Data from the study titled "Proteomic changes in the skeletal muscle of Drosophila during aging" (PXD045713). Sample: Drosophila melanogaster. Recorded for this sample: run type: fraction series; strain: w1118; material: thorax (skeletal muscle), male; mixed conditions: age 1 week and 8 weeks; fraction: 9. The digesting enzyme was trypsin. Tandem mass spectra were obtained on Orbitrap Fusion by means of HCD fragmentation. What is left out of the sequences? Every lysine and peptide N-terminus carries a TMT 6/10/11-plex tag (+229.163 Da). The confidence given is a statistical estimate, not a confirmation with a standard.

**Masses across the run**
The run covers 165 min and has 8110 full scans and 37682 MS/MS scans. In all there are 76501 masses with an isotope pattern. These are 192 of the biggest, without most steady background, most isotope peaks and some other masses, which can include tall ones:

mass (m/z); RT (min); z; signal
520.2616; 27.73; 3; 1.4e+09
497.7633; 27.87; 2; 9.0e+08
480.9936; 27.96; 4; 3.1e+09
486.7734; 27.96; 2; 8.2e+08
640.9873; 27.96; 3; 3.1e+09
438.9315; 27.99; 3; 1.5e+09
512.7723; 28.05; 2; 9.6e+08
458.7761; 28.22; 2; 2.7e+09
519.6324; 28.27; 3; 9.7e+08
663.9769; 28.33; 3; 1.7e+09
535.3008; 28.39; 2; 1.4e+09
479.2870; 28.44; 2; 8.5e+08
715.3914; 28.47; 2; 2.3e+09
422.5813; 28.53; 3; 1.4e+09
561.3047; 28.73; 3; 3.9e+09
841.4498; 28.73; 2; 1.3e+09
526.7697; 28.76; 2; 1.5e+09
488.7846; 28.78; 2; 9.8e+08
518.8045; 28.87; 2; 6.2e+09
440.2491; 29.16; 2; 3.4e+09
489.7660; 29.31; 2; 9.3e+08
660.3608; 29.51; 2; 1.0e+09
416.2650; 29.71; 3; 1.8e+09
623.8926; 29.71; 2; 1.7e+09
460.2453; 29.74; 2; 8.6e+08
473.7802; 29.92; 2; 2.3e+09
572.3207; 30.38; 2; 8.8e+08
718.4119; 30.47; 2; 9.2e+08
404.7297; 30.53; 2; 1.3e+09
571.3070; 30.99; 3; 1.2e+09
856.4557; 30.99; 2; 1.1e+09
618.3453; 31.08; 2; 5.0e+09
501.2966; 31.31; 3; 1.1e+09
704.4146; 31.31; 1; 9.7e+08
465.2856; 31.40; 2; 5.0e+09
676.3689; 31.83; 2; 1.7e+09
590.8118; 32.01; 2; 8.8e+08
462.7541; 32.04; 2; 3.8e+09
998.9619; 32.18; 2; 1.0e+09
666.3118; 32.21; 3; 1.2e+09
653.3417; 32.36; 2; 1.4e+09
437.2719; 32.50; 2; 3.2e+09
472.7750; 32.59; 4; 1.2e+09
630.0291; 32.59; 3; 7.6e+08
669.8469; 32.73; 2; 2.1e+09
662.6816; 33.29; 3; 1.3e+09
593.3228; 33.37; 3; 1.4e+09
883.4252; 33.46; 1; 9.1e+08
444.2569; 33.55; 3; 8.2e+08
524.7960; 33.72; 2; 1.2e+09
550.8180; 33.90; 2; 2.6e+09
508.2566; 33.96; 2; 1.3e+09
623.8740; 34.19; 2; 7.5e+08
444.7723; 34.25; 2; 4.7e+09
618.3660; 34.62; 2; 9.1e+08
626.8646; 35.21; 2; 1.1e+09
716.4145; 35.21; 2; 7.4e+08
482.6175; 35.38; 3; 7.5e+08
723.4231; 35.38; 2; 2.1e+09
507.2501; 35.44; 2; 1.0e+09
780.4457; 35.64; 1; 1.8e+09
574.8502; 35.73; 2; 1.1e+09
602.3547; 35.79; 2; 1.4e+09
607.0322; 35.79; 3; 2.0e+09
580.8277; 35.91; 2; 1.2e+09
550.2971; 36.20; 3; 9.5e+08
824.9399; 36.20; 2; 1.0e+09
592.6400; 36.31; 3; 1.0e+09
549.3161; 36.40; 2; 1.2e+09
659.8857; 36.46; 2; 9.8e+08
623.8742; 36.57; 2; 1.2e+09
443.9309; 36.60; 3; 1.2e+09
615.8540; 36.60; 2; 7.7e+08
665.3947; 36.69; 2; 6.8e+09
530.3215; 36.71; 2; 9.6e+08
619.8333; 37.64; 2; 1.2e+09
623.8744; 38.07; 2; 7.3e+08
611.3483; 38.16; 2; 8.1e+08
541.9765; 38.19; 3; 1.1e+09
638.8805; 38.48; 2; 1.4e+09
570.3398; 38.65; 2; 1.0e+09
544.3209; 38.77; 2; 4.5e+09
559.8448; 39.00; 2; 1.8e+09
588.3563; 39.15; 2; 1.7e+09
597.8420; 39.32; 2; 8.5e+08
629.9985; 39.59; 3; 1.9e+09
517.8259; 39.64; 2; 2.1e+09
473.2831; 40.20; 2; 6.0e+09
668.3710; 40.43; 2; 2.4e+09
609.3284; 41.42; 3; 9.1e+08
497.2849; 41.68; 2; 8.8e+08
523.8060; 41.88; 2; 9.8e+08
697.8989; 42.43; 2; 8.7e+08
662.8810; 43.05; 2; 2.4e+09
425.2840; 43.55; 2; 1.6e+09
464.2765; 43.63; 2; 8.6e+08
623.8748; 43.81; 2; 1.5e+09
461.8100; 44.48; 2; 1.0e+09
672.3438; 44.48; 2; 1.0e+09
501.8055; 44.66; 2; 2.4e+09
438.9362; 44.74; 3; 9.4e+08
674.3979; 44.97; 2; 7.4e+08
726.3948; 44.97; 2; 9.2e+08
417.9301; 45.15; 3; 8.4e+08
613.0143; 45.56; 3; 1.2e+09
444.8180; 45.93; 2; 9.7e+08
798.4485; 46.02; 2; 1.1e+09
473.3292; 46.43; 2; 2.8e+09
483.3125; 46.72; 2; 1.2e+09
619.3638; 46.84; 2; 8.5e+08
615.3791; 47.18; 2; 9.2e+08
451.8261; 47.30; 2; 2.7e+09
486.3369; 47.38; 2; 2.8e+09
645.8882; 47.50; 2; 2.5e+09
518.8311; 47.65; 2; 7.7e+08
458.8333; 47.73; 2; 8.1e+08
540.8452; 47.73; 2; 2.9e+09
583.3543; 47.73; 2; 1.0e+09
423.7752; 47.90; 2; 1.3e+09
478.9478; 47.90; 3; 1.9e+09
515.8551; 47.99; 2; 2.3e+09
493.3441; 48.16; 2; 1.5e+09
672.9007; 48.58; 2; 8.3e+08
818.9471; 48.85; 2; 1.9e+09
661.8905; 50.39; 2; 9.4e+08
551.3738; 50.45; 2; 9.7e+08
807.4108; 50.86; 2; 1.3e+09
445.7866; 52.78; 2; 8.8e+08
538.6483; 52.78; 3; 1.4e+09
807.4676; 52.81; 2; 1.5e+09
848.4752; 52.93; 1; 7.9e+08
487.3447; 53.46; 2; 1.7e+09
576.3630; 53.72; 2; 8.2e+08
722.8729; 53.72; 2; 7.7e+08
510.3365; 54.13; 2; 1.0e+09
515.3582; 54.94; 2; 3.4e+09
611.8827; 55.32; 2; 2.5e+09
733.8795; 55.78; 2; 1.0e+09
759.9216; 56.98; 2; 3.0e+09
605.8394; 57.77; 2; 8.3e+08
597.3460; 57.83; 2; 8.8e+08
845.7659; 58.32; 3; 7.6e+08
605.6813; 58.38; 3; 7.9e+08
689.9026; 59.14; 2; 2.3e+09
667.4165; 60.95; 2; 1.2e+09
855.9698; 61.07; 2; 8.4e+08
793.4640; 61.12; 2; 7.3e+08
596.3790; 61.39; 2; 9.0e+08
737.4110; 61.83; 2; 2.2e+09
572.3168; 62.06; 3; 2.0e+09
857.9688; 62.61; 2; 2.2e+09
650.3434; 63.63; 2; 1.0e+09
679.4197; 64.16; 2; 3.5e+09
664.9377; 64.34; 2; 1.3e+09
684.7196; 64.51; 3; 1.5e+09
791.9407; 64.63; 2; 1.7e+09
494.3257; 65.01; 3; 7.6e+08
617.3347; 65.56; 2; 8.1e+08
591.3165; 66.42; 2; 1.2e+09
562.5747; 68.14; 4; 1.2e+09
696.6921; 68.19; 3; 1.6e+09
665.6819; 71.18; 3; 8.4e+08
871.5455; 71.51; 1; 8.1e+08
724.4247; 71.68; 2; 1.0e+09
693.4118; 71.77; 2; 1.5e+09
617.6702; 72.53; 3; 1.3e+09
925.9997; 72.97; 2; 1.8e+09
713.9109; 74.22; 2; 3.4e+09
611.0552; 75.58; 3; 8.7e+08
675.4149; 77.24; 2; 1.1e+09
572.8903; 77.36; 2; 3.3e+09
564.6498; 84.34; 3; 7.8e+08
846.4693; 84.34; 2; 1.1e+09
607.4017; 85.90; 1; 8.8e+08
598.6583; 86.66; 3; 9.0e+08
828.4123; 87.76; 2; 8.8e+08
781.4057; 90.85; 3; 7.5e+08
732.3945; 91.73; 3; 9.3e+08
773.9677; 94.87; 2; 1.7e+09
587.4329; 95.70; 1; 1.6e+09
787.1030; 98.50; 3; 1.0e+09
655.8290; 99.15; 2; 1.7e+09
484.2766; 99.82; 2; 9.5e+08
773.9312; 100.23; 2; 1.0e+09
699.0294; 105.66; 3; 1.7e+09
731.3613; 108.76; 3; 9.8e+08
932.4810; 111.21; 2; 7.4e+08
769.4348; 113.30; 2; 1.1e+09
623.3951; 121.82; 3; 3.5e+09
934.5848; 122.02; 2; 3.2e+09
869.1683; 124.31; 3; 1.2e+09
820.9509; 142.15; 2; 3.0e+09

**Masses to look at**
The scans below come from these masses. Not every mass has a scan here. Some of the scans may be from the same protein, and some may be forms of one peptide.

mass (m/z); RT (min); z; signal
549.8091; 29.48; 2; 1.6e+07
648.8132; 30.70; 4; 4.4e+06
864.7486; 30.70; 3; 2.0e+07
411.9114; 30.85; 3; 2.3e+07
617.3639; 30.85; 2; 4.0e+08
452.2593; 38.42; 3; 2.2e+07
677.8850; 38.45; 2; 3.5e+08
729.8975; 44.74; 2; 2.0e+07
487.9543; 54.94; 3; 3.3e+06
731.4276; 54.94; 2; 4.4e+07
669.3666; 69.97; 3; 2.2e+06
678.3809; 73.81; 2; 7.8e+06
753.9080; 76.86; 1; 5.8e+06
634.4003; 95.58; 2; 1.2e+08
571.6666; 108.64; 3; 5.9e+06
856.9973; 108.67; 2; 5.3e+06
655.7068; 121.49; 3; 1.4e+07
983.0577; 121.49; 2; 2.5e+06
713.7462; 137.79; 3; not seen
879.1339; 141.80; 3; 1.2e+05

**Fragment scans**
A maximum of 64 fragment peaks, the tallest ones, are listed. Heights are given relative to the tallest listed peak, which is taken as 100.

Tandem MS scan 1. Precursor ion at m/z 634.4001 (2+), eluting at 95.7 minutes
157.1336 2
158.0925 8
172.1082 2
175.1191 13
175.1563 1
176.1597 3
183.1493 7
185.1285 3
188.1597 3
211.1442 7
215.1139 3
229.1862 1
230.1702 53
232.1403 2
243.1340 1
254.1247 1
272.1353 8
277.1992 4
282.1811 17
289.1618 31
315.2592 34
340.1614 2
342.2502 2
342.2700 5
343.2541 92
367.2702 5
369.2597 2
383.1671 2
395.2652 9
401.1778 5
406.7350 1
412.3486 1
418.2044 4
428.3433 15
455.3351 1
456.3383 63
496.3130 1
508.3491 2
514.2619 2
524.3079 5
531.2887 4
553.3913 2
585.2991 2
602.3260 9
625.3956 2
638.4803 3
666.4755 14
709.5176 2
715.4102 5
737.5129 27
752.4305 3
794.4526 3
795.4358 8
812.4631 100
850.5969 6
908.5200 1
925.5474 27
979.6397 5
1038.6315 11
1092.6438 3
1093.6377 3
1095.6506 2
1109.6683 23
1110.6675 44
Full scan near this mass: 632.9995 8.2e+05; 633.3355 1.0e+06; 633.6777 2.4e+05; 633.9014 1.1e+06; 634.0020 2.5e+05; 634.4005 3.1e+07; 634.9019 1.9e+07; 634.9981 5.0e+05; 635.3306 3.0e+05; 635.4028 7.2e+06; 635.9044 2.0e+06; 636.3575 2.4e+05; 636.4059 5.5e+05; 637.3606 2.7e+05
Putative IDs:
1. LIPIAIEGGR (prob. 99%)
From: Uncharacterized protein, isoform O (CG6108, M9PDE7)
Marked peaks:
157.1336 2 int. IA-CO
158.0925 8 y1-NH3
172.1082 2 ?
175.1191 13 y1
175.1563 1 ?
176.1597 3 ?
183.1493 7 int. IP-CO
185.1285 3 int. IA
188.1597 3 ?
211.1442 7 int. IP
215.1139 3 y2-NH3
229.1862 1 ?
230.1702 53 whole tag
232.1403 2 y2
243.1340 1 int. IE
254.1247 1 ?
272.1353 8 y3-NH3
277.1992 4 ?
282.1811 17 int. PIA
289.1618 31 y3
315.2592 34 a1
340.1614 2 ?
342.2502 2 ?
342.2700 5 ?
343.2541 92 b1
367.2702 5 ?
369.2597 2 ?
383.1671 2 ?
395.2652 9 int. IPIA
401.1778 5 y4-NH3
406.7350 1 y8++
412.3486 1 ?
418.2044 4 y4
428.3433 15 a2
455.3351 1 ?
456.3383 63 b2
496.3130 1 ?
508.3491 2 ?
514.2619 2 y5-NH3
524.3079 5 int. PIAIE
531.2887 4 y5
553.3913 2 b3
585.2991 2 y6-NH3
602.3260 9 y6
625.3956 2 p-H2O++
638.4803 3 a4
666.4755 14 b4
709.5176 2 a5
715.4102 5 y7
737.5129 27 b5
752.4305 3 ?
794.4526 3 y8-H2O
795.4358 8 y8-NH3
812.4631 100 y8
850.5969 6 b6
908.5200 1 y9-NH3
925.5474 27 y9
979.6397 5 b7
1038.6315 11 ?
1092.6438 3 ?
1093.6377 3 ?
1095.6506 2 ?
1109.6683 23 ?
1110.6675 44 ?

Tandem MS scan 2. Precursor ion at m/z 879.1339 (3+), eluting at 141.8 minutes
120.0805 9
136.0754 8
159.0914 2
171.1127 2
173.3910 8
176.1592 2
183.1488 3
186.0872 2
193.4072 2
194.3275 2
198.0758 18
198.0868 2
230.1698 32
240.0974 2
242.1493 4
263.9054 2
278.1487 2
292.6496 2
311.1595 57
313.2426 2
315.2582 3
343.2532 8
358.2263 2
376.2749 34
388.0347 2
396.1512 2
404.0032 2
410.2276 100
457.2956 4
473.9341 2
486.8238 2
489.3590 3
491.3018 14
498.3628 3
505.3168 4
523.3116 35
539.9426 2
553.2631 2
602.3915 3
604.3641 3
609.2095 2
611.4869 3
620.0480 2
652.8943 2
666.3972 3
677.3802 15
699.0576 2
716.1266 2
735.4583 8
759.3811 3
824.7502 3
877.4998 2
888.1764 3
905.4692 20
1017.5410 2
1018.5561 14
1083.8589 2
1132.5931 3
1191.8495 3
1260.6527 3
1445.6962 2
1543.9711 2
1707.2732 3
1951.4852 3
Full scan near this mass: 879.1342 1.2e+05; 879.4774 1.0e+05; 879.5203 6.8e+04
Putative IDs:
1. LNFWDLGGQQELQSLWDK (prob. 99%)
From: ADP-ribosylation factor-related protein 1 (Arfrp1, Q9W389)
Marked peaks:
120.0805 9 immonium F
136.0754 8 ?
159.0914 2 immonium W
171.1127 2 ?
173.3910 8 ?
176.1592 2 ?
183.1488 3 ?
186.0872 2 ?
193.4072 2 ?
194.3275 2 ?
198.0758 18 ?
198.0868 2 ?
230.1698 32 whole tag
240.0974 2 ?
242.1493 4 ?
263.9054 2 ?
278.1487 2 ?
292.6496 2 ?
311.1595 57 ?
313.2426 2 ?
315.2582 3 a1
343.2532 8 b1
358.2263 2 ?
376.2749 34 y1
388.0347 2 ?
396.1512 2 ?
404.0032 2 ?
410.2276 100 ?
457.2956 4 b2
473.9341 2 ?
486.8238 2 ?
489.3590 3 ?
491.3018 14 y2
498.3628 3 ?
505.3168 4 ?
523.3116 35 ?
539.9426 2 ?
553.2631 2 ?
602.3915 3 ?
604.3641 3 b3
609.2095 2 ?
611.4869 3 ?
620.0480 2 ?
652.8943 2 ?
666.3972 3 ?
677.3802 15 y3
699.0576 2 ?
716.1266 2 ?
735.4583 8 ?
759.3811 3 ?
824.7502 3 ?
877.4998 2 y5
888.1764 3 ?
905.4692 20 b5
1017.5410 2 ?
1018.5561 14 b6
1083.8589 2 ?
1132.5931 3 b8
1191.8495 3 ?
1260.6527 3 b9
1445.6962 2 ?
1543.9711 2 ?
1707.2732 3 ?
1951.4852 3 ?

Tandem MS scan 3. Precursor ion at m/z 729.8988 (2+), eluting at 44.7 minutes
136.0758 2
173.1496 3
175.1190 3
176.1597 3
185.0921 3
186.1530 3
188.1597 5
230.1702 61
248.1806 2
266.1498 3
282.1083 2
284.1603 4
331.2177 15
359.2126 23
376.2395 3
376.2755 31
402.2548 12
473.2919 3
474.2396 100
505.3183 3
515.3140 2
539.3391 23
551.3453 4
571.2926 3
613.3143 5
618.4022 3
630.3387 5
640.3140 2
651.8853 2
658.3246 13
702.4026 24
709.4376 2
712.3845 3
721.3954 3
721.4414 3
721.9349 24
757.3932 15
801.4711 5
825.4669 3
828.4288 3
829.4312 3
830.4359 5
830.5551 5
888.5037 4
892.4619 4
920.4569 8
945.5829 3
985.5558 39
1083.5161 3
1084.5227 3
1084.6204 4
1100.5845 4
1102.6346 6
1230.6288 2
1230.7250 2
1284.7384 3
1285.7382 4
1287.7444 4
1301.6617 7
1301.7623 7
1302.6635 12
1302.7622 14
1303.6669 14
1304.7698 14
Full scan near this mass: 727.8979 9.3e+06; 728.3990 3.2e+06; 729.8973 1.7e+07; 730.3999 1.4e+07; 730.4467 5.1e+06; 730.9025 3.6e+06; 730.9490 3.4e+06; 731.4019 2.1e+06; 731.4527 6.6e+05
Putative IDs:
1. EDPSVYYK (prob. 99%)
From: Cuticular protein 97Eb (Cpr97Eb, Q9VB81)
Marked peaks:
136.0758 2 immonium Y
173.1496 3 ?
175.1190 3 ?
176.1597 3 ?
185.0921 3 int. PS
186.1530 3 ?
188.1597 5 ?
230.1702 61 whole tag
248.1806 2 ?
266.1498 3 int. PSV-H2O
282.1083 2 ?
284.1603 4 int. PSV
331.2177 15 a1
359.2126 23 b1
376.2395 3 ?
376.2755 31 y1
402.2548 12 ?
473.2919 3 ?
474.2396 100 b2
505.3183 3 ?
515.3140 2 ?
539.3391 23 y2
551.3453 4 ?
571.2926 3 b3
613.3143 5 ?
618.4022 3 ?
630.3387 5 ?
640.3140 2 b4-H2O
651.8853 2 ?
658.3246 13 b4
702.4026 24 y3
709.4376 2 ?
712.3845 3 ?
721.3954 3 ?
721.4414 3 ?
721.9349 24 ?
757.3932 15 b5
801.4711 5 y4
825.4669 3 ?
828.4288 3 ?
829.4312 3 ?
830.4359 5 ?
830.5551 5 ?
888.5037 4 y5
892.4619 4 a6
920.4569 8 b6
945.5829 3 ?
985.5558 39 y6
1083.5161 3 b7
1084.5227 3 b7 isotope
1084.6204 4 ?
1100.5845 4 y7
1102.6346 6 ?
1230.6288 2 ?
1230.7250 2 ?
1284.7384 3 ?
1285.7382 4 ?
1287.7444 4 ?
1301.6617 7 ?
1301.7623 7 ?
1302.6635 12 ?
1302.7622 14 ?
1303.6669 14 ?
1304.7698 14 ?

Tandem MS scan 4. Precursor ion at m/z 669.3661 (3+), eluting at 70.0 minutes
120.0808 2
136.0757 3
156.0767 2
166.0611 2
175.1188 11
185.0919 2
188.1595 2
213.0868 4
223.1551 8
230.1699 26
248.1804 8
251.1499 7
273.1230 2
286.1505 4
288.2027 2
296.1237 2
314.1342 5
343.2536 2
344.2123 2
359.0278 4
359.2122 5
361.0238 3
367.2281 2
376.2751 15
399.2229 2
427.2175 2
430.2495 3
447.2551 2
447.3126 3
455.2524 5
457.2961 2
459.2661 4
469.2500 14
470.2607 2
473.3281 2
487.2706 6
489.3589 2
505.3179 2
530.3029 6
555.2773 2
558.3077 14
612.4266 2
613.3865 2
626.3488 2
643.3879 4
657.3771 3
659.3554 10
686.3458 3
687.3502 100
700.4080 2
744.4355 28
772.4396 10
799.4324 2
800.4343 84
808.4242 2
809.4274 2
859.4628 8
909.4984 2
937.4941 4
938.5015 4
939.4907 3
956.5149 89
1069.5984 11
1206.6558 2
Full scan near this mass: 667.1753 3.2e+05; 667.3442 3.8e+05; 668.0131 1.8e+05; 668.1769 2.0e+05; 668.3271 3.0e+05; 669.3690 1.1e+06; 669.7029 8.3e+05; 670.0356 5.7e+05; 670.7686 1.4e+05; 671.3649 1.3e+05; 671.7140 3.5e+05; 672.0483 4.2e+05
Putative IDs:
1. EAGAEIHLPDTLAGVQR (prob. 99%)
From: FI18256p1 (Pop1, Q7KVW2)
Marked peaks:
120.0808 2 ?
136.0757 3 ?
156.0767 2 ?
166.0611 2 ?
175.1188 11 y1
185.0919 2 int. PD-CO
188.1595 2 ?
213.0868 4 int. PD
223.1551 8 int. IH-CO
230.1699 26 whole tag
248.1804 8 ?
251.1499 7 int. IH
273.1230 2 ?
286.1505 4 y2-NH3
288.2027 2 ?
296.1237 2 int. PDT-H2O
314.1342 5 int. PDT
343.2536 2 ?
344.2123 2 ?
359.0278 4 ?
359.2122 5 b1
361.0238 3 ?
367.2281 2 ?
376.2751 15 ?
399.2229 2 ?
427.2175 2 int. LPDT
430.2495 3 b2
447.2551 2 ?
447.3126 3 ?
455.2524 5 ?
457.2961 2 ?
459.2661 4 y4
469.2500 14 b7++
470.2607 2 ?
473.3281 2 ?
487.2706 6 b3
489.3589 2 ?
505.3179 2 ?
530.3029 6 y5
555.2773 2 int. PDTLAG
558.3077 14 b4
612.4266 2 ?
613.3865 2 ?
626.3488 2 ?
643.3879 4 y6
657.3771 3 ?
659.3554 10 a5
686.3458 3 ?
687.3502 100 b5
700.4080 2 ?
744.4355 28 y7
772.4396 10 a6
799.4324 2 ?
800.4343 84 b6
808.4242 2 ?
809.4274 2 ?
859.4628 8 y8
909.4984 2 a7
937.4941 4 b7
938.5015 4 y9-H2O
939.4907 3 y9-NH3
956.5149 89 y9
1069.5984 11 y10
1206.6558 2 y11

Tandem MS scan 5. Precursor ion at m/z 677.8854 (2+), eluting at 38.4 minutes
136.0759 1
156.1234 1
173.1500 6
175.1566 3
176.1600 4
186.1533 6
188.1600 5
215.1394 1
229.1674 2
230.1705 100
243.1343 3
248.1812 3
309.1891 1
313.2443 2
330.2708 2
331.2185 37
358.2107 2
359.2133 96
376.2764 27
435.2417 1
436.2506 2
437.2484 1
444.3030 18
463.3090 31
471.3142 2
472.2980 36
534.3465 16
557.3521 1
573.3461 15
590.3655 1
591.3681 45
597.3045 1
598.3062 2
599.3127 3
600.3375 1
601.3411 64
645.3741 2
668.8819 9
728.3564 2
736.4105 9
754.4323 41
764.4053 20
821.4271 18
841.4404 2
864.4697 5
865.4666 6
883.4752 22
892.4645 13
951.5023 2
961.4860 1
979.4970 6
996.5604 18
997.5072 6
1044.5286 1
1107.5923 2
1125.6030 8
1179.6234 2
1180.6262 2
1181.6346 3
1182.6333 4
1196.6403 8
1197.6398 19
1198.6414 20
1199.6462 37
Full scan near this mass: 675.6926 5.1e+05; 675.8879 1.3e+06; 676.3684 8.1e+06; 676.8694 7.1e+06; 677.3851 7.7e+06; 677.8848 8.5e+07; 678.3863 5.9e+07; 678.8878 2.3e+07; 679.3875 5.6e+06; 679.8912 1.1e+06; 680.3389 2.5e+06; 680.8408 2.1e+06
Putative IDs:
1. EIEYGASK (prob. 99%)
From: Cuticular protein 97Eb (Cpr97Eb, Q9VB81)
Marked peaks:
136.0759 1 immonium Y
156.1234 1 ?
173.1500 6 ?
175.1566 3 ?
176.1600 4 ?
186.1533 6 ?
188.1600 5 ?
215.1394 1 int. IE-CO
229.1674 2 ?
230.1705 100 whole tag
243.1343 3 int. IE
248.1812 3 ?
309.1891 1 ?
313.2443 2 ?
330.2708 2 ?
331.2185 37 a1
358.2107 2 ?
359.2133 96 b1
376.2764 27 y1
435.2417 1 ?
436.2506 2 ?
437.2484 1 ?
444.3030 18 a2
463.3090 31 y2
471.3142 2 ?
472.2980 36 b2
534.3465 16 y3
557.3521 1 ?
573.3461 15 a3
590.3655 1 ?
591.3681 45 y4
597.3045 1 ?
598.3062 2 ?
599.3127 3 ?
600.3375 1 ?
601.3411 64 b3
645.3741 2 ?
668.8819 9 p-H2O++
728.3564 2 ?
736.4105 9 a4
754.4323 41 y5
764.4053 20 b4
821.4271 18 b5
841.4404 2 ?
864.4697 5 a6
865.4666 6 y6-H2O
883.4752 22 y6
892.4645 13 b6
951.5023 2 a7
961.4860 1 b7-H2O
979.4970 6 b7
996.5604 18 y7
997.5072 6 ?
1044.5286 1 ?
1107.5923 2 ?
1125.6030 8 ?
1179.6234 2 ?
1180.6262 2 ?
1181.6346 3 ?
1182.6333 4 ?
1196.6403 8 ?
1197.6398 19 ?
1198.6414 20 ?
1199.6462 37 ?

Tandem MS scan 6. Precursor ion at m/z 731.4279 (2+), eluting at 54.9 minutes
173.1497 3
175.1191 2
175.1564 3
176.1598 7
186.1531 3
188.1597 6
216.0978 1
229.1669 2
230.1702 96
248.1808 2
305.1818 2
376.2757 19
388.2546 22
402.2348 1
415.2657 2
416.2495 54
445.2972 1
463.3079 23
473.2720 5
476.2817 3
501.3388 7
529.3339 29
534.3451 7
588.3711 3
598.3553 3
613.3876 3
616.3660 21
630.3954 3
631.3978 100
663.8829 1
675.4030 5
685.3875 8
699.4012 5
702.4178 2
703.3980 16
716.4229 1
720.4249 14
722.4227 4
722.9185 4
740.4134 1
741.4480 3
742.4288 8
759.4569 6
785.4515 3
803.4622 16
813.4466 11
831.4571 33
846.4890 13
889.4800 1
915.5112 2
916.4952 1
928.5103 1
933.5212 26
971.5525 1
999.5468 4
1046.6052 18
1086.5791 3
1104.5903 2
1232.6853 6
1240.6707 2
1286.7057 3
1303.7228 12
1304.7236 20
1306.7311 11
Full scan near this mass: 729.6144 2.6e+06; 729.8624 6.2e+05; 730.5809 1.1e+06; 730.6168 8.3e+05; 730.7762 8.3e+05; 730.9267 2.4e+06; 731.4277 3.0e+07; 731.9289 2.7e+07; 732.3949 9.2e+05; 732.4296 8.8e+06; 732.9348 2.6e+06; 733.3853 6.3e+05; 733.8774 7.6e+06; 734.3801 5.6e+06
Putative IDs:
1. WLSSQPASK (prob. 99%)
From: Uncharacterized protein, isoform O (CG6108, M9PDE7)
Marked peaks:
173.1497 3 ?
175.1191 2 ?
175.1564 3 ?
176.1598 7 ?
186.1531 3 ?
188.1597 6 ?
216.0978 1 int. SQ
229.1669 2 ?
230.1702 96 whole tag
248.1808 2 ?
305.1818 2 ?
376.2757 19 y1
388.2546 22 a1
402.2348 1 ?
415.2657 2 ?
416.2495 54 b1
445.2972 1 y2-H2O
463.3079 23 y2
473.2720 5 ?
476.2817 3 ?
501.3388 7 a2
529.3339 29 b2
534.3451 7 y3
588.3711 3 a3
598.3553 3 b3-H2O
613.3876 3 y4-H2O
616.3660 21 b3
630.3954 3 ?
631.3978 100 y4
663.8829 1 ?
675.4030 5 a4
685.3875 8 b4-H2O
699.4012 5 ?
702.4178 2 ?
703.3980 16 b4
716.4229 1 ?
720.4249 14 ?
722.4227 4 p-H2O++
722.9185 4 p-NH3++
740.4134 1 ?
741.4480 3 y5-H2O
742.4288 8 y5-NH3
759.4569 6 y5
785.4515 3 ?
803.4622 16 a5
813.4466 11 b5-H2O
831.4571 33 b5
846.4890 13 y6
889.4800 1 ?
915.5112 2 y7-H2O
916.4952 1 y7-NH3
928.5103 1 b6
933.5212 26 y7
971.5525 1 a7
999.5468 4 b7
1046.6052 18 y8
1086.5791 3 b8
1104.5903 2 ?
1232.6853 6 ?
1240.6707 2 ?
1286.7057 3 ?
1303.7228 12 ?
1304.7236 20 ?
1306.7311 11 ?

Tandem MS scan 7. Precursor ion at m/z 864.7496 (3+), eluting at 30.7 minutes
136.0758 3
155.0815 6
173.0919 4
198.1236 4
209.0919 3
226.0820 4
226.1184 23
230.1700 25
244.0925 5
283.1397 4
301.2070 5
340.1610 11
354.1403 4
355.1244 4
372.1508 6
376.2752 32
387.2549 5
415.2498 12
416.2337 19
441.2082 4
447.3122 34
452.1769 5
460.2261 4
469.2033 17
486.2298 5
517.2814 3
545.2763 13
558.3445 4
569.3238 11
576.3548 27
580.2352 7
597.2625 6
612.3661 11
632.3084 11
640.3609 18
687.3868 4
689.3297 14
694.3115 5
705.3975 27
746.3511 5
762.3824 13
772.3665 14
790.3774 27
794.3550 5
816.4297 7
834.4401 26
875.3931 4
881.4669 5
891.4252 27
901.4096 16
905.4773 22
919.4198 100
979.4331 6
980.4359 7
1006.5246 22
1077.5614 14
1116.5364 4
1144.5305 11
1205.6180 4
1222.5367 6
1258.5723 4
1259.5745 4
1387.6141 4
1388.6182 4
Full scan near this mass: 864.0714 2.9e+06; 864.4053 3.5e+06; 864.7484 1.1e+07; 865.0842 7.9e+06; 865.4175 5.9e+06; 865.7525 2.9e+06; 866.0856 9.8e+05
Putative IDs:
1. ADESGTEPQNEQATAEEEAK (prob. 99%)
From: LD07162p (vig, Q9V426)
Marked peaks:
136.0758 3 ?
155.0815 6 int. AT-H2O
173.0919 4 int. AT
198.1236 4 int. PQ-CO
209.0919 3 ?
226.0820 4 int. NE-H2O
226.1184 23 int. PQ
230.1700 25 whole tag
244.0925 5 int. NE
283.1397 4 ?
301.2070 5 b1
340.1610 11 int. PQN
354.1403 4 int. QNE-H2O
355.1244 4 ?
372.1508 6 int. QNE
376.2752 32 y1
387.2549 5 ?
415.2498 12 ?
416.2337 19 b2
441.2082 4 ?
447.3122 34 y2
452.1769 5 ?
460.2261 4 ?
469.2033 17 int. EPQN
486.2298 5 ?
517.2814 3 a3
545.2763 13 b3
558.3445 4 y3-H2O
569.3238 11 ?
576.3548 27 y3
580.2352 7 ?
597.2625 6 int. PQNEQ
612.3661 11 ?
632.3084 11 b4
640.3609 18 ?
687.3868 4 y4-H2O
689.3297 14 b5
694.3115 5 ?
705.3975 27 y4
746.3511 5 ?
762.3824 13 a6
772.3665 14 b6-H2O
790.3774 27 b6
794.3550 5 ?
816.4297 7 y5-H2O
834.4401 26 y5
875.3931 4 ?
881.4669 5 ?
891.4252 27 a7
901.4096 16 b7-H2O
905.4773 22 y6
919.4198 100 b7
979.4331 6 ?
980.4359 7 ?
1006.5246 22 y7
1077.5614 14 y8
1116.5364 4 a9
1144.5305 11 b9
1205.6180 4 y9
1222.5367 6 ?
1258.5723 4 b10
1259.5745 4 b10 isotope
1387.6141 4 b11
1388.6182 4 b11 isotope

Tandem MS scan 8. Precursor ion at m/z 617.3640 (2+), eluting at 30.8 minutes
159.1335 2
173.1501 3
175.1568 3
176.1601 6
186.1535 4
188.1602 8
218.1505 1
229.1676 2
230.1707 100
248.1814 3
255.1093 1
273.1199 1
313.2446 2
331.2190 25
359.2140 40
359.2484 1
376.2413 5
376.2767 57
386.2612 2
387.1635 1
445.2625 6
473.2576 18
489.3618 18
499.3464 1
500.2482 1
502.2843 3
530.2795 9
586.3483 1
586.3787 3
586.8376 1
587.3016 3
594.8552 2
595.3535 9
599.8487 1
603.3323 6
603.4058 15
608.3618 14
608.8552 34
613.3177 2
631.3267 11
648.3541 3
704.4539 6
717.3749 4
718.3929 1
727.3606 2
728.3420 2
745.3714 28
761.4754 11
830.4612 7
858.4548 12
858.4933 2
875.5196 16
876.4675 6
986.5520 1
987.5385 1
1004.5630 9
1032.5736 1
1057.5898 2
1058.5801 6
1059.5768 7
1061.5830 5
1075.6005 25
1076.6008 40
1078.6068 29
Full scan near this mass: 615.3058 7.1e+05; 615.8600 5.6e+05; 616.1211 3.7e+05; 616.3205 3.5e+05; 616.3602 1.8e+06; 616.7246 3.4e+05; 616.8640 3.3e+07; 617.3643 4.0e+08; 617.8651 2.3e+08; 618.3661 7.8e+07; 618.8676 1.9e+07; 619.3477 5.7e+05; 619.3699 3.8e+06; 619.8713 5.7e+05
Putative IDs:
1. ENGTNIK (prob. 99%)
From: Cystatin-like protein (Cys, P23779)
Marked peaks:
159.1335 2 ?
173.1501 3 ?
175.1568 3 ?
176.1601 6 ?
186.1535 4 ?
188.1602 8 ?
218.1505 1 ?
229.1676 2 ?
230.1707 100 whole tag
248.1814 3 ?
255.1093 1 int. NGT-H2O
273.1199 1 int. NGT
313.2446 2 ?
331.2190 25 a1
359.2140 40 b1
359.2484 1 y1-NH3
376.2413 5 ?
376.2767 57 y1
386.2612 2 ?
387.1635 1 int. NGTN
445.2625 6 a2
473.2576 18 b2
489.3618 18 y2
499.3464 1 ?
500.2482 1 ?
502.2843 3 a3
530.2795 9 b3
586.3483 1 ?
586.3787 3 y3-NH3
586.8376 1 ?
587.3016 3 ?
594.8552 2 ?
595.3535 9 ?
599.8487 1 ?
603.3323 6 a4
603.4058 15 y3
608.3618 14 p-H2O++
608.8552 34 p-NH3++
613.3177 2 b4-H2O
631.3267 11 b4
648.3541 3 ?
704.4539 6 y4
717.3749 4 a5
718.3929 1 ?
727.3606 2 b5-H2O
728.3420 2 b5-NH3
745.3714 28 b5
761.4754 11 y5
830.4612 7 a6
858.4548 12 b6
858.4933 2 y6-NH3
875.5196 16 y6
876.4675 6 ?
986.5520 1 ?
987.5385 1 ?
1004.5630 9 ?
1032.5736 1 ?
1057.5898 2 ?
1058.5801 6 ?
1059.5768 7 ?
1061.5830 5 ?
1075.6005 25 ?
1076.6008 40 ?
1078.6068 29 ?

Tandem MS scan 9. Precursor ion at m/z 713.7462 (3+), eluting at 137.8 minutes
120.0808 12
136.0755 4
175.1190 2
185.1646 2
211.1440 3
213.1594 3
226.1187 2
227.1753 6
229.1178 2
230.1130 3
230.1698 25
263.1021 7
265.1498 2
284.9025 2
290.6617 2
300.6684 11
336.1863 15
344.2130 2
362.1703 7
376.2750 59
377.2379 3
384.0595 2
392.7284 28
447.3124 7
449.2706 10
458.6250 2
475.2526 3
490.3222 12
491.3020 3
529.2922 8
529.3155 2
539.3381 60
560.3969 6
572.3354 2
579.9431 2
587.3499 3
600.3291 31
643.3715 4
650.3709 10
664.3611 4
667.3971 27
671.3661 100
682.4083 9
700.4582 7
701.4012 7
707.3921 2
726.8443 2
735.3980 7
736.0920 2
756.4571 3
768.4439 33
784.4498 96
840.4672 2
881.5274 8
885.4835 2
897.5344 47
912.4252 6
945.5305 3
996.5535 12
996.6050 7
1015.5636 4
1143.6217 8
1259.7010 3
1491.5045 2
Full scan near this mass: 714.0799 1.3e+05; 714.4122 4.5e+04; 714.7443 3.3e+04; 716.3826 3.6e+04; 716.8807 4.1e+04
Putative IDs:
1. NANAAILVFDLTQYK (prob. 99%)
From: LD47384p (RabX1, Q9V3C2)
Marked peaks:
120.0808 12 immonium F
136.0755 4 immonium Y
175.1190 2 ?
185.1646 2 int. LV-CO
211.1440 3 ?
213.1594 3 int. LV
226.1187 2 ?
227.1753 6 int. IL
229.1178 2 int. DL
230.1130 3 int. TQ
230.1698 25 whole tag
263.1021 7 int. FD
265.1498 2 ?
284.9025 2 ?
290.6617 2 ?
300.6684 11 ?
336.1863 15 ?
344.2130 2 b1
362.1703 7 int. VFD
376.2750 59 y1
377.2379 3 ?
384.0595 2 ?
392.7284 28 ?
447.3124 7 ?
449.2706 10 ?
458.6250 2 ?
475.2526 3 int. LVFD
490.3222 12 ?
491.3020 3 ?
529.2922 8 b3
529.3155 2 ?
539.3381 60 y2
560.3969 6 ?
572.3354 2 a4
579.9431 2 ?
587.3499 3 ?
600.3291 31 b4
643.3715 4 a5
650.3709 10 y3-NH3
664.3611 4 ?
667.3971 27 y3
671.3661 100 b5
682.4083 9 ?
700.4582 7 ?
701.4012 7 ?
707.3921 2 ?
726.8443 2 ?
735.3980 7 ?
736.0920 2 ?
756.4571 3 a6
768.4439 33 y4
784.4498 96 b6
840.4672 2 ?
881.5274 8 y5
885.4835 2 ?
897.5344 47 b7
912.4252 6 ?
945.5305 3 ?
996.5535 12 y6
996.6050 7 b8
1015.5636 4 ?
1143.6217 8 y7
1259.7010 3 ?
1491.5045 2 ?

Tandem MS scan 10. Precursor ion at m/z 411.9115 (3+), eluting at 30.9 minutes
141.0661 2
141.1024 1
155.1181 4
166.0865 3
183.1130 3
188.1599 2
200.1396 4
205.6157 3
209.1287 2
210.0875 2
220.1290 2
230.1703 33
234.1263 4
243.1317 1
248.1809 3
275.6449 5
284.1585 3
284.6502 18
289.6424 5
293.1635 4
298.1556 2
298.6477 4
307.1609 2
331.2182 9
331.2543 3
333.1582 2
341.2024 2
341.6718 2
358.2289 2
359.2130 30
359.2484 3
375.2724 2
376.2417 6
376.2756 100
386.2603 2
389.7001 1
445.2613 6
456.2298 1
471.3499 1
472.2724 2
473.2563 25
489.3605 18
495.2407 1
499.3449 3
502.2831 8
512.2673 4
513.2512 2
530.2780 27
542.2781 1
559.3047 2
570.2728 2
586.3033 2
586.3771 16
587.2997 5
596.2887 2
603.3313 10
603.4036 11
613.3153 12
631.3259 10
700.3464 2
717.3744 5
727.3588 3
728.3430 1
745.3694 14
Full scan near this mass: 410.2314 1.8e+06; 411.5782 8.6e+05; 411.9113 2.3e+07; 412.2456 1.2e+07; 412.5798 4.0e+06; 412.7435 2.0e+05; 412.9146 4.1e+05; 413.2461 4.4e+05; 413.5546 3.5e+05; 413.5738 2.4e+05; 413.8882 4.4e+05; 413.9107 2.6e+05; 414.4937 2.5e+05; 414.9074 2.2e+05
The same neutral mass as scan 8, at another charge and at about the same time. The peaks in common include that scan's b1, b2, b3, b4, b5, y1, y2 and y3.
Putative IDs:
1. ENGTNIK (prob. 99%)
From: Cystatin-like protein (Cys, P23779)
Marked peaks:
141.0661 2 ?
141.1024 1 ?
155.1181 4 ?
166.0865 3 ?
183.1130 3 ?
188.1599 2 ?
200.1396 4 ?
205.6157 3 ?
209.1287 2 ?
210.0875 2 ?
220.1290 2 ?
230.1703 33 whole tag
234.1263 4 ?
243.1317 1 ?
248.1809 3 ?
275.6449 5 ?
284.1585 3 ?
284.6502 18 ?
289.6424 5 ?
293.1635 4 ?
298.1556 2 ?
298.6477 4 ?
307.1609 2 ?
331.2182 9 a1
331.2543 3 ?
333.1582 2 ?
341.2024 2 ?
341.6718 2 ?
358.2289 2 ?
359.2130 30 b1
359.2484 3 y1-NH3
375.2724 2 ?
376.2417 6 ?
376.2756 100 y1
386.2603 2 ?
389.7001 1 ?
445.2613 6 a2
456.2298 1 b2-NH3
471.3499 1 y2-H2O
472.2724 2 ?
473.2563 25 b2
489.3605 18 y2
495.2407 1 ?
499.3449 3 ?
502.2831 8 a3
512.2673 4 b3-H2O
513.2512 2 b3-NH3
530.2780 27 b3
542.2781 1 ?
559.3047 2 ?
570.2728 2 ?
586.3033 2 ?
586.3771 16 y3-NH3
587.2997 5 ?
596.2887 2 ?
603.3313 10 a4
603.4036 11 y3
613.3153 12 b4-H2O
631.3259 10 b4
700.3464 2 ?
717.3744 5 a5
727.3588 3 b5-H2O
728.3430 1 b5-NH3
745.3694 14 b5

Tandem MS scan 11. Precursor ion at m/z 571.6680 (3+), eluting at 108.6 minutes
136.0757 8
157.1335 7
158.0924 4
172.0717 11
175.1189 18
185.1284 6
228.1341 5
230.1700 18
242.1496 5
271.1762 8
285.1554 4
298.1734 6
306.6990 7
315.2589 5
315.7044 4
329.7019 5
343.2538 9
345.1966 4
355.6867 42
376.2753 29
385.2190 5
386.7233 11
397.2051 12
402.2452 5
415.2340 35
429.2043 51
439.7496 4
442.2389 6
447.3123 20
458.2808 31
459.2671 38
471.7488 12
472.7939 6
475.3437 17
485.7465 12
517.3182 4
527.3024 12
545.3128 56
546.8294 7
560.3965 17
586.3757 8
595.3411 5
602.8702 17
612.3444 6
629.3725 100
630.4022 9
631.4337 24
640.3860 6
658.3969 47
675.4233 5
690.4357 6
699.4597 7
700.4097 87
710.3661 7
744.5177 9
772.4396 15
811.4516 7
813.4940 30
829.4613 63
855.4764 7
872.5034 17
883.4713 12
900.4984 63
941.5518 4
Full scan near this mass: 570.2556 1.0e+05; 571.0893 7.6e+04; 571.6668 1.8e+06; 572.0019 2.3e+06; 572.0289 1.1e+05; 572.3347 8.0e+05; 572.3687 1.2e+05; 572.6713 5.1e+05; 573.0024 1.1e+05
Putative IDs:
1. IDSLNGALAGLGNLR (prob. 99%)
From: RE09158p (ltl, Q86P15)
Marked peaks:
136.0757 8 ?
157.1335 7 int. AL-CO
158.0924 4 y1-NH3
172.0717 11 int. NG
175.1189 18 y1
185.1284 6 int. AL
228.1341 5 int. LN
230.1700 18 whole tag
242.1496 5 int. GAL
271.1762 8 y2-NH3
285.1554 4 int. LNG
298.1734 6 ?
306.6990 7 ?
315.2589 5 a1
315.7044 4 ?
329.7019 5 ?
343.2538 9 b1
345.1966 4 ?
355.6867 42 ?
376.2753 29 ?
385.2190 5 y3-NH3
386.7233 11 ?
397.2051 12 ?
402.2452 5 y3
415.2340 35 ?
429.2043 51 ?
439.7496 4 ?
442.2389 6 y4-NH3
447.3123 20 ?
458.2808 31 b2
459.2671 38 y4
471.7488 12 ?
472.7939 6 ?
475.3437 17 ?
485.7465 12 ?
517.3182 4 a3
527.3024 12 b3-H2O
545.3128 56 b3
546.8294 7 ?
560.3965 17 ?
586.3757 8 ?
595.3411 5 ?
602.8702 17 ?
612.3444 6 y6-NH3
629.3725 100 y6
630.4022 9 a4
631.4337 24 ?
640.3860 6 b4-H2O
658.3969 47 b4
675.4233 5 ?
690.4357 6 ?
699.4597 7 ?
700.4097 87 y7
710.3661 7 ?
744.5177 9 ?
772.4396 15 b5
811.4516 7 b6-H2O
813.4940 30 y8
829.4613 63 b6
855.4764 7 ?
872.5034 17 a7
883.4713 12 b7-NH3
900.4984 63 b7
941.5518 4 y10
Probable second peptide in the scan: DLHDM[Oxidation]LLALAK (3+), giving 376.2753 = y1 | 447.3123 = y2 | 560.3965 = y3 | 595.3411 = b3 | 631.4337 = y4 | 710.3661 = b4 | 744.5177 = y5

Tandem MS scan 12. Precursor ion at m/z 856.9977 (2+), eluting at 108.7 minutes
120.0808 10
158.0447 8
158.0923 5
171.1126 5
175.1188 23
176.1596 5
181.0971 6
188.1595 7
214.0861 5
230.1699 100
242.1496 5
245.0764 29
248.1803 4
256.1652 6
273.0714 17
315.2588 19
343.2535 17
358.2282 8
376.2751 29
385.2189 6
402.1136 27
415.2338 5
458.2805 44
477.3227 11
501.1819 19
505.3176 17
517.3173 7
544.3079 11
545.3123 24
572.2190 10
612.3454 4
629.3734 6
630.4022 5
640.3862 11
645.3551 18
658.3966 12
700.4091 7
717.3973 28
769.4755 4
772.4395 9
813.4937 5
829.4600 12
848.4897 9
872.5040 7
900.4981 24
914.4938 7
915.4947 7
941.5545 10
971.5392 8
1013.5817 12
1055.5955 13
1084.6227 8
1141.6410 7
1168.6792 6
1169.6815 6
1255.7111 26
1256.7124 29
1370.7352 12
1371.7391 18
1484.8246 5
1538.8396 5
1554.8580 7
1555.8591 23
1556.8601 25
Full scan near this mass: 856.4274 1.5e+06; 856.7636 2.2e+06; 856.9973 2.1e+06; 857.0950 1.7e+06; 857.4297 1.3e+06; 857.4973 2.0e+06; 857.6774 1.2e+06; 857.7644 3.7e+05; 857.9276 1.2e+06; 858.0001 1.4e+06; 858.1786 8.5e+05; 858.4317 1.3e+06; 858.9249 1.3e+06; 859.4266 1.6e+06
The same neutral mass as scan 11, at another charge and at about the same time. Recurring here: scan 11's b5, b6, b7, y1, y6, y7, y8 and y10.
Putative IDs:
1. IDSLNGALAGLGNLR (prob. 99%)
From: RE09158p (ltl, Q86P15)
Marked peaks:
120.0808 10 ?
158.0447 8 ?
158.0923 5 y1-NH3
171.1126 5 ?
175.1188 23 y1
176.1596 5 ?
181.0971 6 ?
188.1595 7 ?
214.0861 5 ?
230.1699 100 whole tag
242.1496 5 int. GAL
245.0764 29 ?
248.1803 4 ?
256.1652 6 int. ALA
273.0714 17 ?
315.2588 19 a1
343.2535 17 b1
358.2282 8 ?
376.2751 29 ?
385.2189 6 y3-NH3
402.1136 27 ?
415.2338 5 ?
458.2805 44 b2
477.3227 11 ?
501.1819 19 ?
505.3176 17 ?
517.3173 7 a3
544.3079 11 ?
545.3123 24 b3
572.2190 10 ?
612.3454 4 y6-NH3
629.3734 6 y6
630.4022 5 a4
640.3862 11 b4-H2O
645.3551 18 ?
658.3966 12 b4
700.4091 7 y7
717.3973 28 ?
769.4755 4 ?
772.4395 9 b5
813.4937 5 y8
829.4600 12 b6
848.4897 9 p-NH3++
872.5040 7 a7
900.4981 24 b7
914.4938 7 ?
915.4947 7 ?
941.5545 10 y10
971.5392 8 ?
1013.5817 12 b8
1055.5955 13 y11
1084.6227 8 b9
1141.6410 7 b10
1168.6792 6 y12
1169.6815 6 y12 isotope
1255.7111 26 y13
1256.7124 29 y13 isotope
1370.7352 12 y14
1371.7391 18 y14 isotope
1484.8246 5 ?
1538.8396 5 ?
1554.8580 7 ?
1555.8591 23 ?
1556.8601 25 ?
Probable second peptide in the scan: GAWTPTAMEFM[Oxidation]QPSFYTK (3+), giving 358.2282 = b2 | 376.2751 = y1 | 477.3227 = y2 | 544.3079 = b3 | 645.3551 = b4 | 914.4938 = b7 | 971.5392 = y6

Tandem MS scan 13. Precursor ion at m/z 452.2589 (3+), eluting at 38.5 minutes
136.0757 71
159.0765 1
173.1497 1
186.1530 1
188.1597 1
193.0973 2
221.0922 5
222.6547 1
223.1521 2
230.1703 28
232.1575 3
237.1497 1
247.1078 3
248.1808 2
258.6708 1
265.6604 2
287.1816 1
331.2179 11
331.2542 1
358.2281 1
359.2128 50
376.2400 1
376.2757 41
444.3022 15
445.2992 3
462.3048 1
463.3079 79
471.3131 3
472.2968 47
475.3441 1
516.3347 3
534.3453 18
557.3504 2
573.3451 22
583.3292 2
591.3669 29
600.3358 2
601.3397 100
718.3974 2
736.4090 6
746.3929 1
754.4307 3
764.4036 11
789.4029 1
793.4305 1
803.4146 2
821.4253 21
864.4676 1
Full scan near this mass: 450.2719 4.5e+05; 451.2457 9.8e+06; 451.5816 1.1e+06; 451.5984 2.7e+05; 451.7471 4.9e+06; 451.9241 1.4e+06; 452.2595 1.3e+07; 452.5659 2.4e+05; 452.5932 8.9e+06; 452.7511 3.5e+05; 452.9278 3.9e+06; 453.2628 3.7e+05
Same neutral mass as scan 5, in a different charge state and at about the same time. Shared peaks include scan 5's b3, b4, b5, y1, y2, y3, y4 and y5.
Putative IDs:
1. EIEYGASK (prob. 99%)
From: Cuticular protein 97Eb (Cpr97Eb, Q9VB81)
Marked peaks:
136.0757 71 immonium Y
159.0765 1 int. AS
173.1497 1 ?
186.1530 1 ?
188.1597 1 ?
193.0973 2 int. YG-CO
221.0922 5 int. YG
222.6547 1 ?
223.1521 2 y2-H2O++
230.1703 28 whole tag
232.1575 3 y2++
237.1497 1 ?
247.1078 3 ?
248.1808 2 ?
258.6708 1 y3-H2O++
265.6604 2 ?
287.1816 1 y4-H2O++
331.2179 11 a1
331.2542 1 ?
358.2281 1 ?
359.2128 50 b1
376.2400 1 ?
376.2757 41 y1
444.3022 15 a2
445.2992 3 y2-H2O
462.3048 1 ?
463.3079 79 y2
471.3131 3 ?
472.2968 47 b2
475.3441 1 ?
516.3347 3 y3-H2O
534.3453 18 y3
557.3504 2 ?
573.3451 22 a3
583.3292 2 b3-H2O
591.3669 29 y4
600.3358 2 ?
601.3397 100 b3
718.3974 2 ?
736.4090 6 a4
746.3929 1 b4-H2O
754.4307 3 y5
764.4036 11 b4
789.4029 1 ?
793.4305 1 a5
803.4146 2 b5-H2O
821.4253 21 b5
864.4676 1 ?

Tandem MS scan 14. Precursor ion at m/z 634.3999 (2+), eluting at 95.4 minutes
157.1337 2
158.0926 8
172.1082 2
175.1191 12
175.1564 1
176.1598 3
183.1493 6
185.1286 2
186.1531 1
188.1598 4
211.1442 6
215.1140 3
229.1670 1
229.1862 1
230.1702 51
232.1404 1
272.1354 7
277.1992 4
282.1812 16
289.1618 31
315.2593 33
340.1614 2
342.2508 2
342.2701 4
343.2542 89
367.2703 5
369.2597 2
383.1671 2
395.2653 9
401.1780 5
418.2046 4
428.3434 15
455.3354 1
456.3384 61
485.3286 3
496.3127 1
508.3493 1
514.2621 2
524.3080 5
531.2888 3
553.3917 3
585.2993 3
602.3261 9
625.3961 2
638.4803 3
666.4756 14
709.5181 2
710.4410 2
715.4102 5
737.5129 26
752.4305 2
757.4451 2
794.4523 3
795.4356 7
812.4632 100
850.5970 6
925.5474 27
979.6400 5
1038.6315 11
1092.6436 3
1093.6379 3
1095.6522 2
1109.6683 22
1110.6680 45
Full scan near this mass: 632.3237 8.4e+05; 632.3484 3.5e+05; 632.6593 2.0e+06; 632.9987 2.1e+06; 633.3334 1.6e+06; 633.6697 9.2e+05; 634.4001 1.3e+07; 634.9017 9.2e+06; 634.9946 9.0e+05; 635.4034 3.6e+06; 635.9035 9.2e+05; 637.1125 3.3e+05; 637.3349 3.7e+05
The same precursor as scan 1 and at about the same time. The peaks in common include scan 1's y2, y3, y4, y5, y6, y7, y8 and y9.
Putative IDs:
1. LIPIAIEGGR (prob. 99%)
From: Uncharacterized protein, isoform O (CG6108, M9PDE7)
Marked peaks:
157.1337 2 int. IA-CO
158.0926 8 y1-NH3
172.1082 2 ?
175.1191 12 y1
175.1564 1 ?
176.1598 3 ?
183.1493 6 int. IP-CO
185.1286 2 int. IA
186.1531 1 ?
188.1598 4 ?
211.1442 6 int. IP
215.1140 3 y2-NH3
229.1670 1 ?
229.1862 1 ?
230.1702 51 whole tag
232.1404 1 y2
272.1354 7 y3-NH3
277.1992 4 ?
282.1812 16 int. PIA
289.1618 31 y3
315.2593 33 a1
340.1614 2 ?
342.2508 2 ?
342.2701 4 ?
343.2542 89 b1
367.2703 5 ?
369.2597 2 ?
383.1671 2 ?
395.2653 9 int. IPIA
401.1780 5 y4-NH3
418.2046 4 y4
428.3434 15 a2
455.3354 1 ?
456.3384 61 b2
485.3286 3 ?
496.3127 1 ?
508.3493 1 ?
514.2621 2 y5-NH3
524.3080 5 int. PIAIE
531.2888 3 y5
553.3917 3 b3
585.2993 3 y6-NH3
602.3261 9 y6
625.3961 2 p-H2O++
638.4803 3 a4
666.4756 14 b4
709.5181 2 a5
710.4410 2 ?
715.4102 5 y7
737.5129 26 b5
752.4305 2 ?
757.4451 2 ?
794.4523 3 y8-H2O
795.4356 7 y8-NH3
812.4632 100 y8
850.5970 6 b6
925.5474 27 y9
979.6400 5 b7
1038.6315 11 ?
1092.6436 3 ?
1093.6379 3 ?
1095.6522 2 ?
1109.6683 22 ?
1110.6680 45 ?

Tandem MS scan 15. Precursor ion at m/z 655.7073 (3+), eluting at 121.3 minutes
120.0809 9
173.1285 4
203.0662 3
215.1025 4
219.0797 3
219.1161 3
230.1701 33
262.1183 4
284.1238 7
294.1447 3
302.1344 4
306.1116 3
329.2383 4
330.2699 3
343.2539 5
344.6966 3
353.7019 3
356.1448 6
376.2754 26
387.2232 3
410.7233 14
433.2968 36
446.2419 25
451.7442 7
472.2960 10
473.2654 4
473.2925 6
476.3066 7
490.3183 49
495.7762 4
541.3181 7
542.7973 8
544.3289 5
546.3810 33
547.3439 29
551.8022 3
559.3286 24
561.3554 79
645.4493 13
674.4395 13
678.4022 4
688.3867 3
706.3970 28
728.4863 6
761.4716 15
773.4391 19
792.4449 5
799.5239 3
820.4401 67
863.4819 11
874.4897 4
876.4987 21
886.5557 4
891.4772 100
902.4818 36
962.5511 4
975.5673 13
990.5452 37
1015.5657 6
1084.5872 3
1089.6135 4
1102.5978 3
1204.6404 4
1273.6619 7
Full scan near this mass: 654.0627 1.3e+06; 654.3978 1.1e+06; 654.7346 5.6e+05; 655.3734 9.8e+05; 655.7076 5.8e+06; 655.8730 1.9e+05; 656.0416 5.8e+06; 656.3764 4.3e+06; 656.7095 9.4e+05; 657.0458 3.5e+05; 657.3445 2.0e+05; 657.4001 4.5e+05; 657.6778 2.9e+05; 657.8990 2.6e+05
Putative IDs:
1. LESFNAVVDSLANK (prob. 99%)
From: RE09158p (ltl, Q86P15)
Marked peaks:
120.0809 9 immonium F
173.1285 4 ?
203.0662 3 int. DS
215.1025 4 int. VD
219.0797 3 ?
219.1161 3 ?
230.1701 33 whole tag
262.1183 4 int. FN
284.1238 7 int. VDS-H2O
294.1447 3 ?
302.1344 4 int. VDS
306.1116 3 ?
329.2383 4 ?
330.2699 3 ?
343.2539 5 b1
344.6966 3 ?
353.7019 3 ?
356.1448 6 ?
376.2754 26 y1
387.2232 3 ?
410.7233 14 ?
433.2968 36 ?
446.2419 25 ?
451.7442 7 ?
472.2960 10 b2
473.2654 4 ?
473.2925 6 y2-NH3
476.3066 7 ?
490.3183 49 y2
495.7762 4 ?
541.3181 7 b3-H2O
542.7973 8 ?
544.3289 5 y3-NH3
546.3810 33 ?
547.3439 29 ?
551.8022 3 ?
559.3286 24 b3
561.3554 79 y3
645.4493 13 ?
674.4395 13 y4
678.4022 4 a4
688.3867 3 b4-H2O
706.3970 28 b4
728.4863 6 ?
761.4716 15 y5
773.4391 19 ?
792.4449 5 a5
799.5239 3 ?
820.4401 67 b5
863.4819 11 a6
874.4897 4 ?
876.4987 21 y6
886.5557 4 ?
891.4772 100 b6
902.4818 36 ?
962.5511 4 a7
975.5673 13 y7
990.5452 37 b7
1015.5657 6 ?
1084.5872 3 ?
1089.6135 4 b8
1102.5978 3 ?
1204.6404 4 b9
1273.6619 7 b10-H2O
Probable second peptide in the scan: VFAPEEISAM[Oxidation]VLGK (3+), giving 433.2968 = y2 | 476.3066 = b2 | 546.3810 = y3 | 547.3439 = b3 | 645.4493 = y4 | 773.4391 = b5 | 902.4818 = b6 | 1015.5657 = b7 | 1102.5978 = b8

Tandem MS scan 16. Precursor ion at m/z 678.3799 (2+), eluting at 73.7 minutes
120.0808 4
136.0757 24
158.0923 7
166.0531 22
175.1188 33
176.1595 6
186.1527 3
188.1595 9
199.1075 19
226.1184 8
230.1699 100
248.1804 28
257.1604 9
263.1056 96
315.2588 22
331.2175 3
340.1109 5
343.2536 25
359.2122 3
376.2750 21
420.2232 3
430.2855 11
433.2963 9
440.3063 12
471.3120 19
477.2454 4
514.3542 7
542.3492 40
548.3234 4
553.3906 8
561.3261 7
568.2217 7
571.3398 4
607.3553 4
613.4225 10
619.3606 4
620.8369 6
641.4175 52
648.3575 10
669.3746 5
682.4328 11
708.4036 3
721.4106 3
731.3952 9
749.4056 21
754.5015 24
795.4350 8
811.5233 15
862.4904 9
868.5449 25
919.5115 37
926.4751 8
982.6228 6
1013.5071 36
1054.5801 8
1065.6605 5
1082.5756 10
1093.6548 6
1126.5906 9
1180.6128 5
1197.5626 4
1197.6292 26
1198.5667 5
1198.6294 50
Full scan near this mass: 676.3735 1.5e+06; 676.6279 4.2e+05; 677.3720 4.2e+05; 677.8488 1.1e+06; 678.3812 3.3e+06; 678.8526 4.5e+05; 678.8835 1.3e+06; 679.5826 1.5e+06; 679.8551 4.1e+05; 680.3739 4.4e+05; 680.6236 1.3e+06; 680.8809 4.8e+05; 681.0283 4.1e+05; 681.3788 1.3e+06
Putative IDs:
1. ISMSTLGYVR (prob. 99%)
From: Phosphotriesterase-related protein (CG18473, Q9VHF2)
Marked peaks:
120.0808 4 ?
136.0757 24 immonium Y
158.0923 7 y1-NH3
166.0531 22 ?
175.1188 33 y1
176.1595 6 ?
186.1527 3 ?
188.1595 9 ?
199.1075 19 ?
226.1184 8 ?
230.1699 100 whole tag
248.1804 28 ?
257.1604 9 y2-NH3
263.1056 96 ?
315.2588 22 a1
331.2175 3 ?
340.1109 5 ?
343.2536 25 b1
359.2122 3 ?
376.2750 21 ?
420.2232 3 y3-NH3
430.2855 11 b2
433.2963 9 ?
440.3063 12 ?
471.3120 19 ?
477.2454 4 y4-NH3
514.3542 7 ?
542.3492 40 ?
548.3234 4 ?
553.3906 8 ?
561.3261 7 b3
568.2217 7 ?
571.3398 4 ?
607.3553 4 y5
613.4225 10 ?
619.3606 4 ?
620.8369 6 ?
641.4175 52 ?
648.3575 10 b4
669.3746 5 p-H2O++
682.4328 11 ?
708.4036 3 y6
721.4106 3 a5
731.3952 9 b5-H2O
749.4056 21 b5
754.5015 24 ?
795.4350 8 y7
811.5233 15 ?
862.4904 9 b6
868.5449 25 ?
919.5115 37 b7
926.4751 8 y8
982.6228 6 ?
1013.5071 36 y9
1054.5801 8 a8
1065.6605 5 ?
1082.5756 10 b8
1093.6548 6 ?
1126.5906 9 ?
1180.6128 5 ?
1197.5626 4 ?
1197.6292 26 ?
1198.5667 5 ?
1198.6294 50 ?

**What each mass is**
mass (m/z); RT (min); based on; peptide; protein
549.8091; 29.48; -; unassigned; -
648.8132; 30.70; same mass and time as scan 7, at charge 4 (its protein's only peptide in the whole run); ADESGTEPQNEQATAEEEAK; vig (rests on one peptide)
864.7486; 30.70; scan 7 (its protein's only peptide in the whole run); ADESGTEPQNEQATAEEEAK; vig (rests on one peptide)
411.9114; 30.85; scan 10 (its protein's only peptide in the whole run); ENGTNIK; Cys (rests on one peptide)
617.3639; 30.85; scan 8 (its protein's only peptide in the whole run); ENGTNIK; Cys (rests on one peptide)
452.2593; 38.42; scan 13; EIEYGASK; Cpr97Eb
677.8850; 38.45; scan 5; EIEYGASK; Cpr97Eb
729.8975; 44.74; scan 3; EDPSVYYK; Cpr97Eb
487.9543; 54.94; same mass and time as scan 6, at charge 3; WLSSQPASK; Uncharacterized protein, isoform O (M9PDE7)
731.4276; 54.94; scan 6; WLSSQPASK; Uncharacterized protein, isoform O (M9PDE7)
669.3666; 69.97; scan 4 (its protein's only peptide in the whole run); EAGAEIHLPDTLAGVQR; Pop1 (rests on one peptide)
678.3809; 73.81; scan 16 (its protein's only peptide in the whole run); ISMSTLGYVR; CG18473 (rests on one peptide)
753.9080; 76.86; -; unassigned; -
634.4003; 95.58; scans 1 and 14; LIPIAIEGGR; Uncharacterized protein, isoform O (M9PDE7)
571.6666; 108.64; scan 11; IDSLNGALAGLGNLR; ltl
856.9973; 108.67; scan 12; IDSLNGALAGLGNLR; ltl
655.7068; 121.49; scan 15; LESFNAVVDSLANK; ltl
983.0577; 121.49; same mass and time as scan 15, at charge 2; LESFNAVVDSLANK; ltl
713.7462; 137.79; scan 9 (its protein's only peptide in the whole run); NANAAILVFDLTQYK; RabX1 (rests on one peptide)
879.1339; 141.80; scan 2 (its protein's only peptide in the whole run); LNFWDLGGQQELQSLWDK; Arfrp1 (rests on one peptide)

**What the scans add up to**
- Scans 1, 6 and 14: 2 peptides of Uncharacterized protein, isoform O (CG6108, M9PDE7). These scans cover residues 516-524 and 683-692 of its 2381 residues.
- Scans 3, 5 and 13: 2 peptides of Cuticular protein 97Eb (Cpr97Eb, Q9VB81). These scans cover residues 81-88 and 125-132 of its 235 residues.
- Scans 11, 12 and 15: 2 peptides of RE09158p (ltl, Q86P15). These scans cover residues 43-56 and 379-393 of its 817 residues.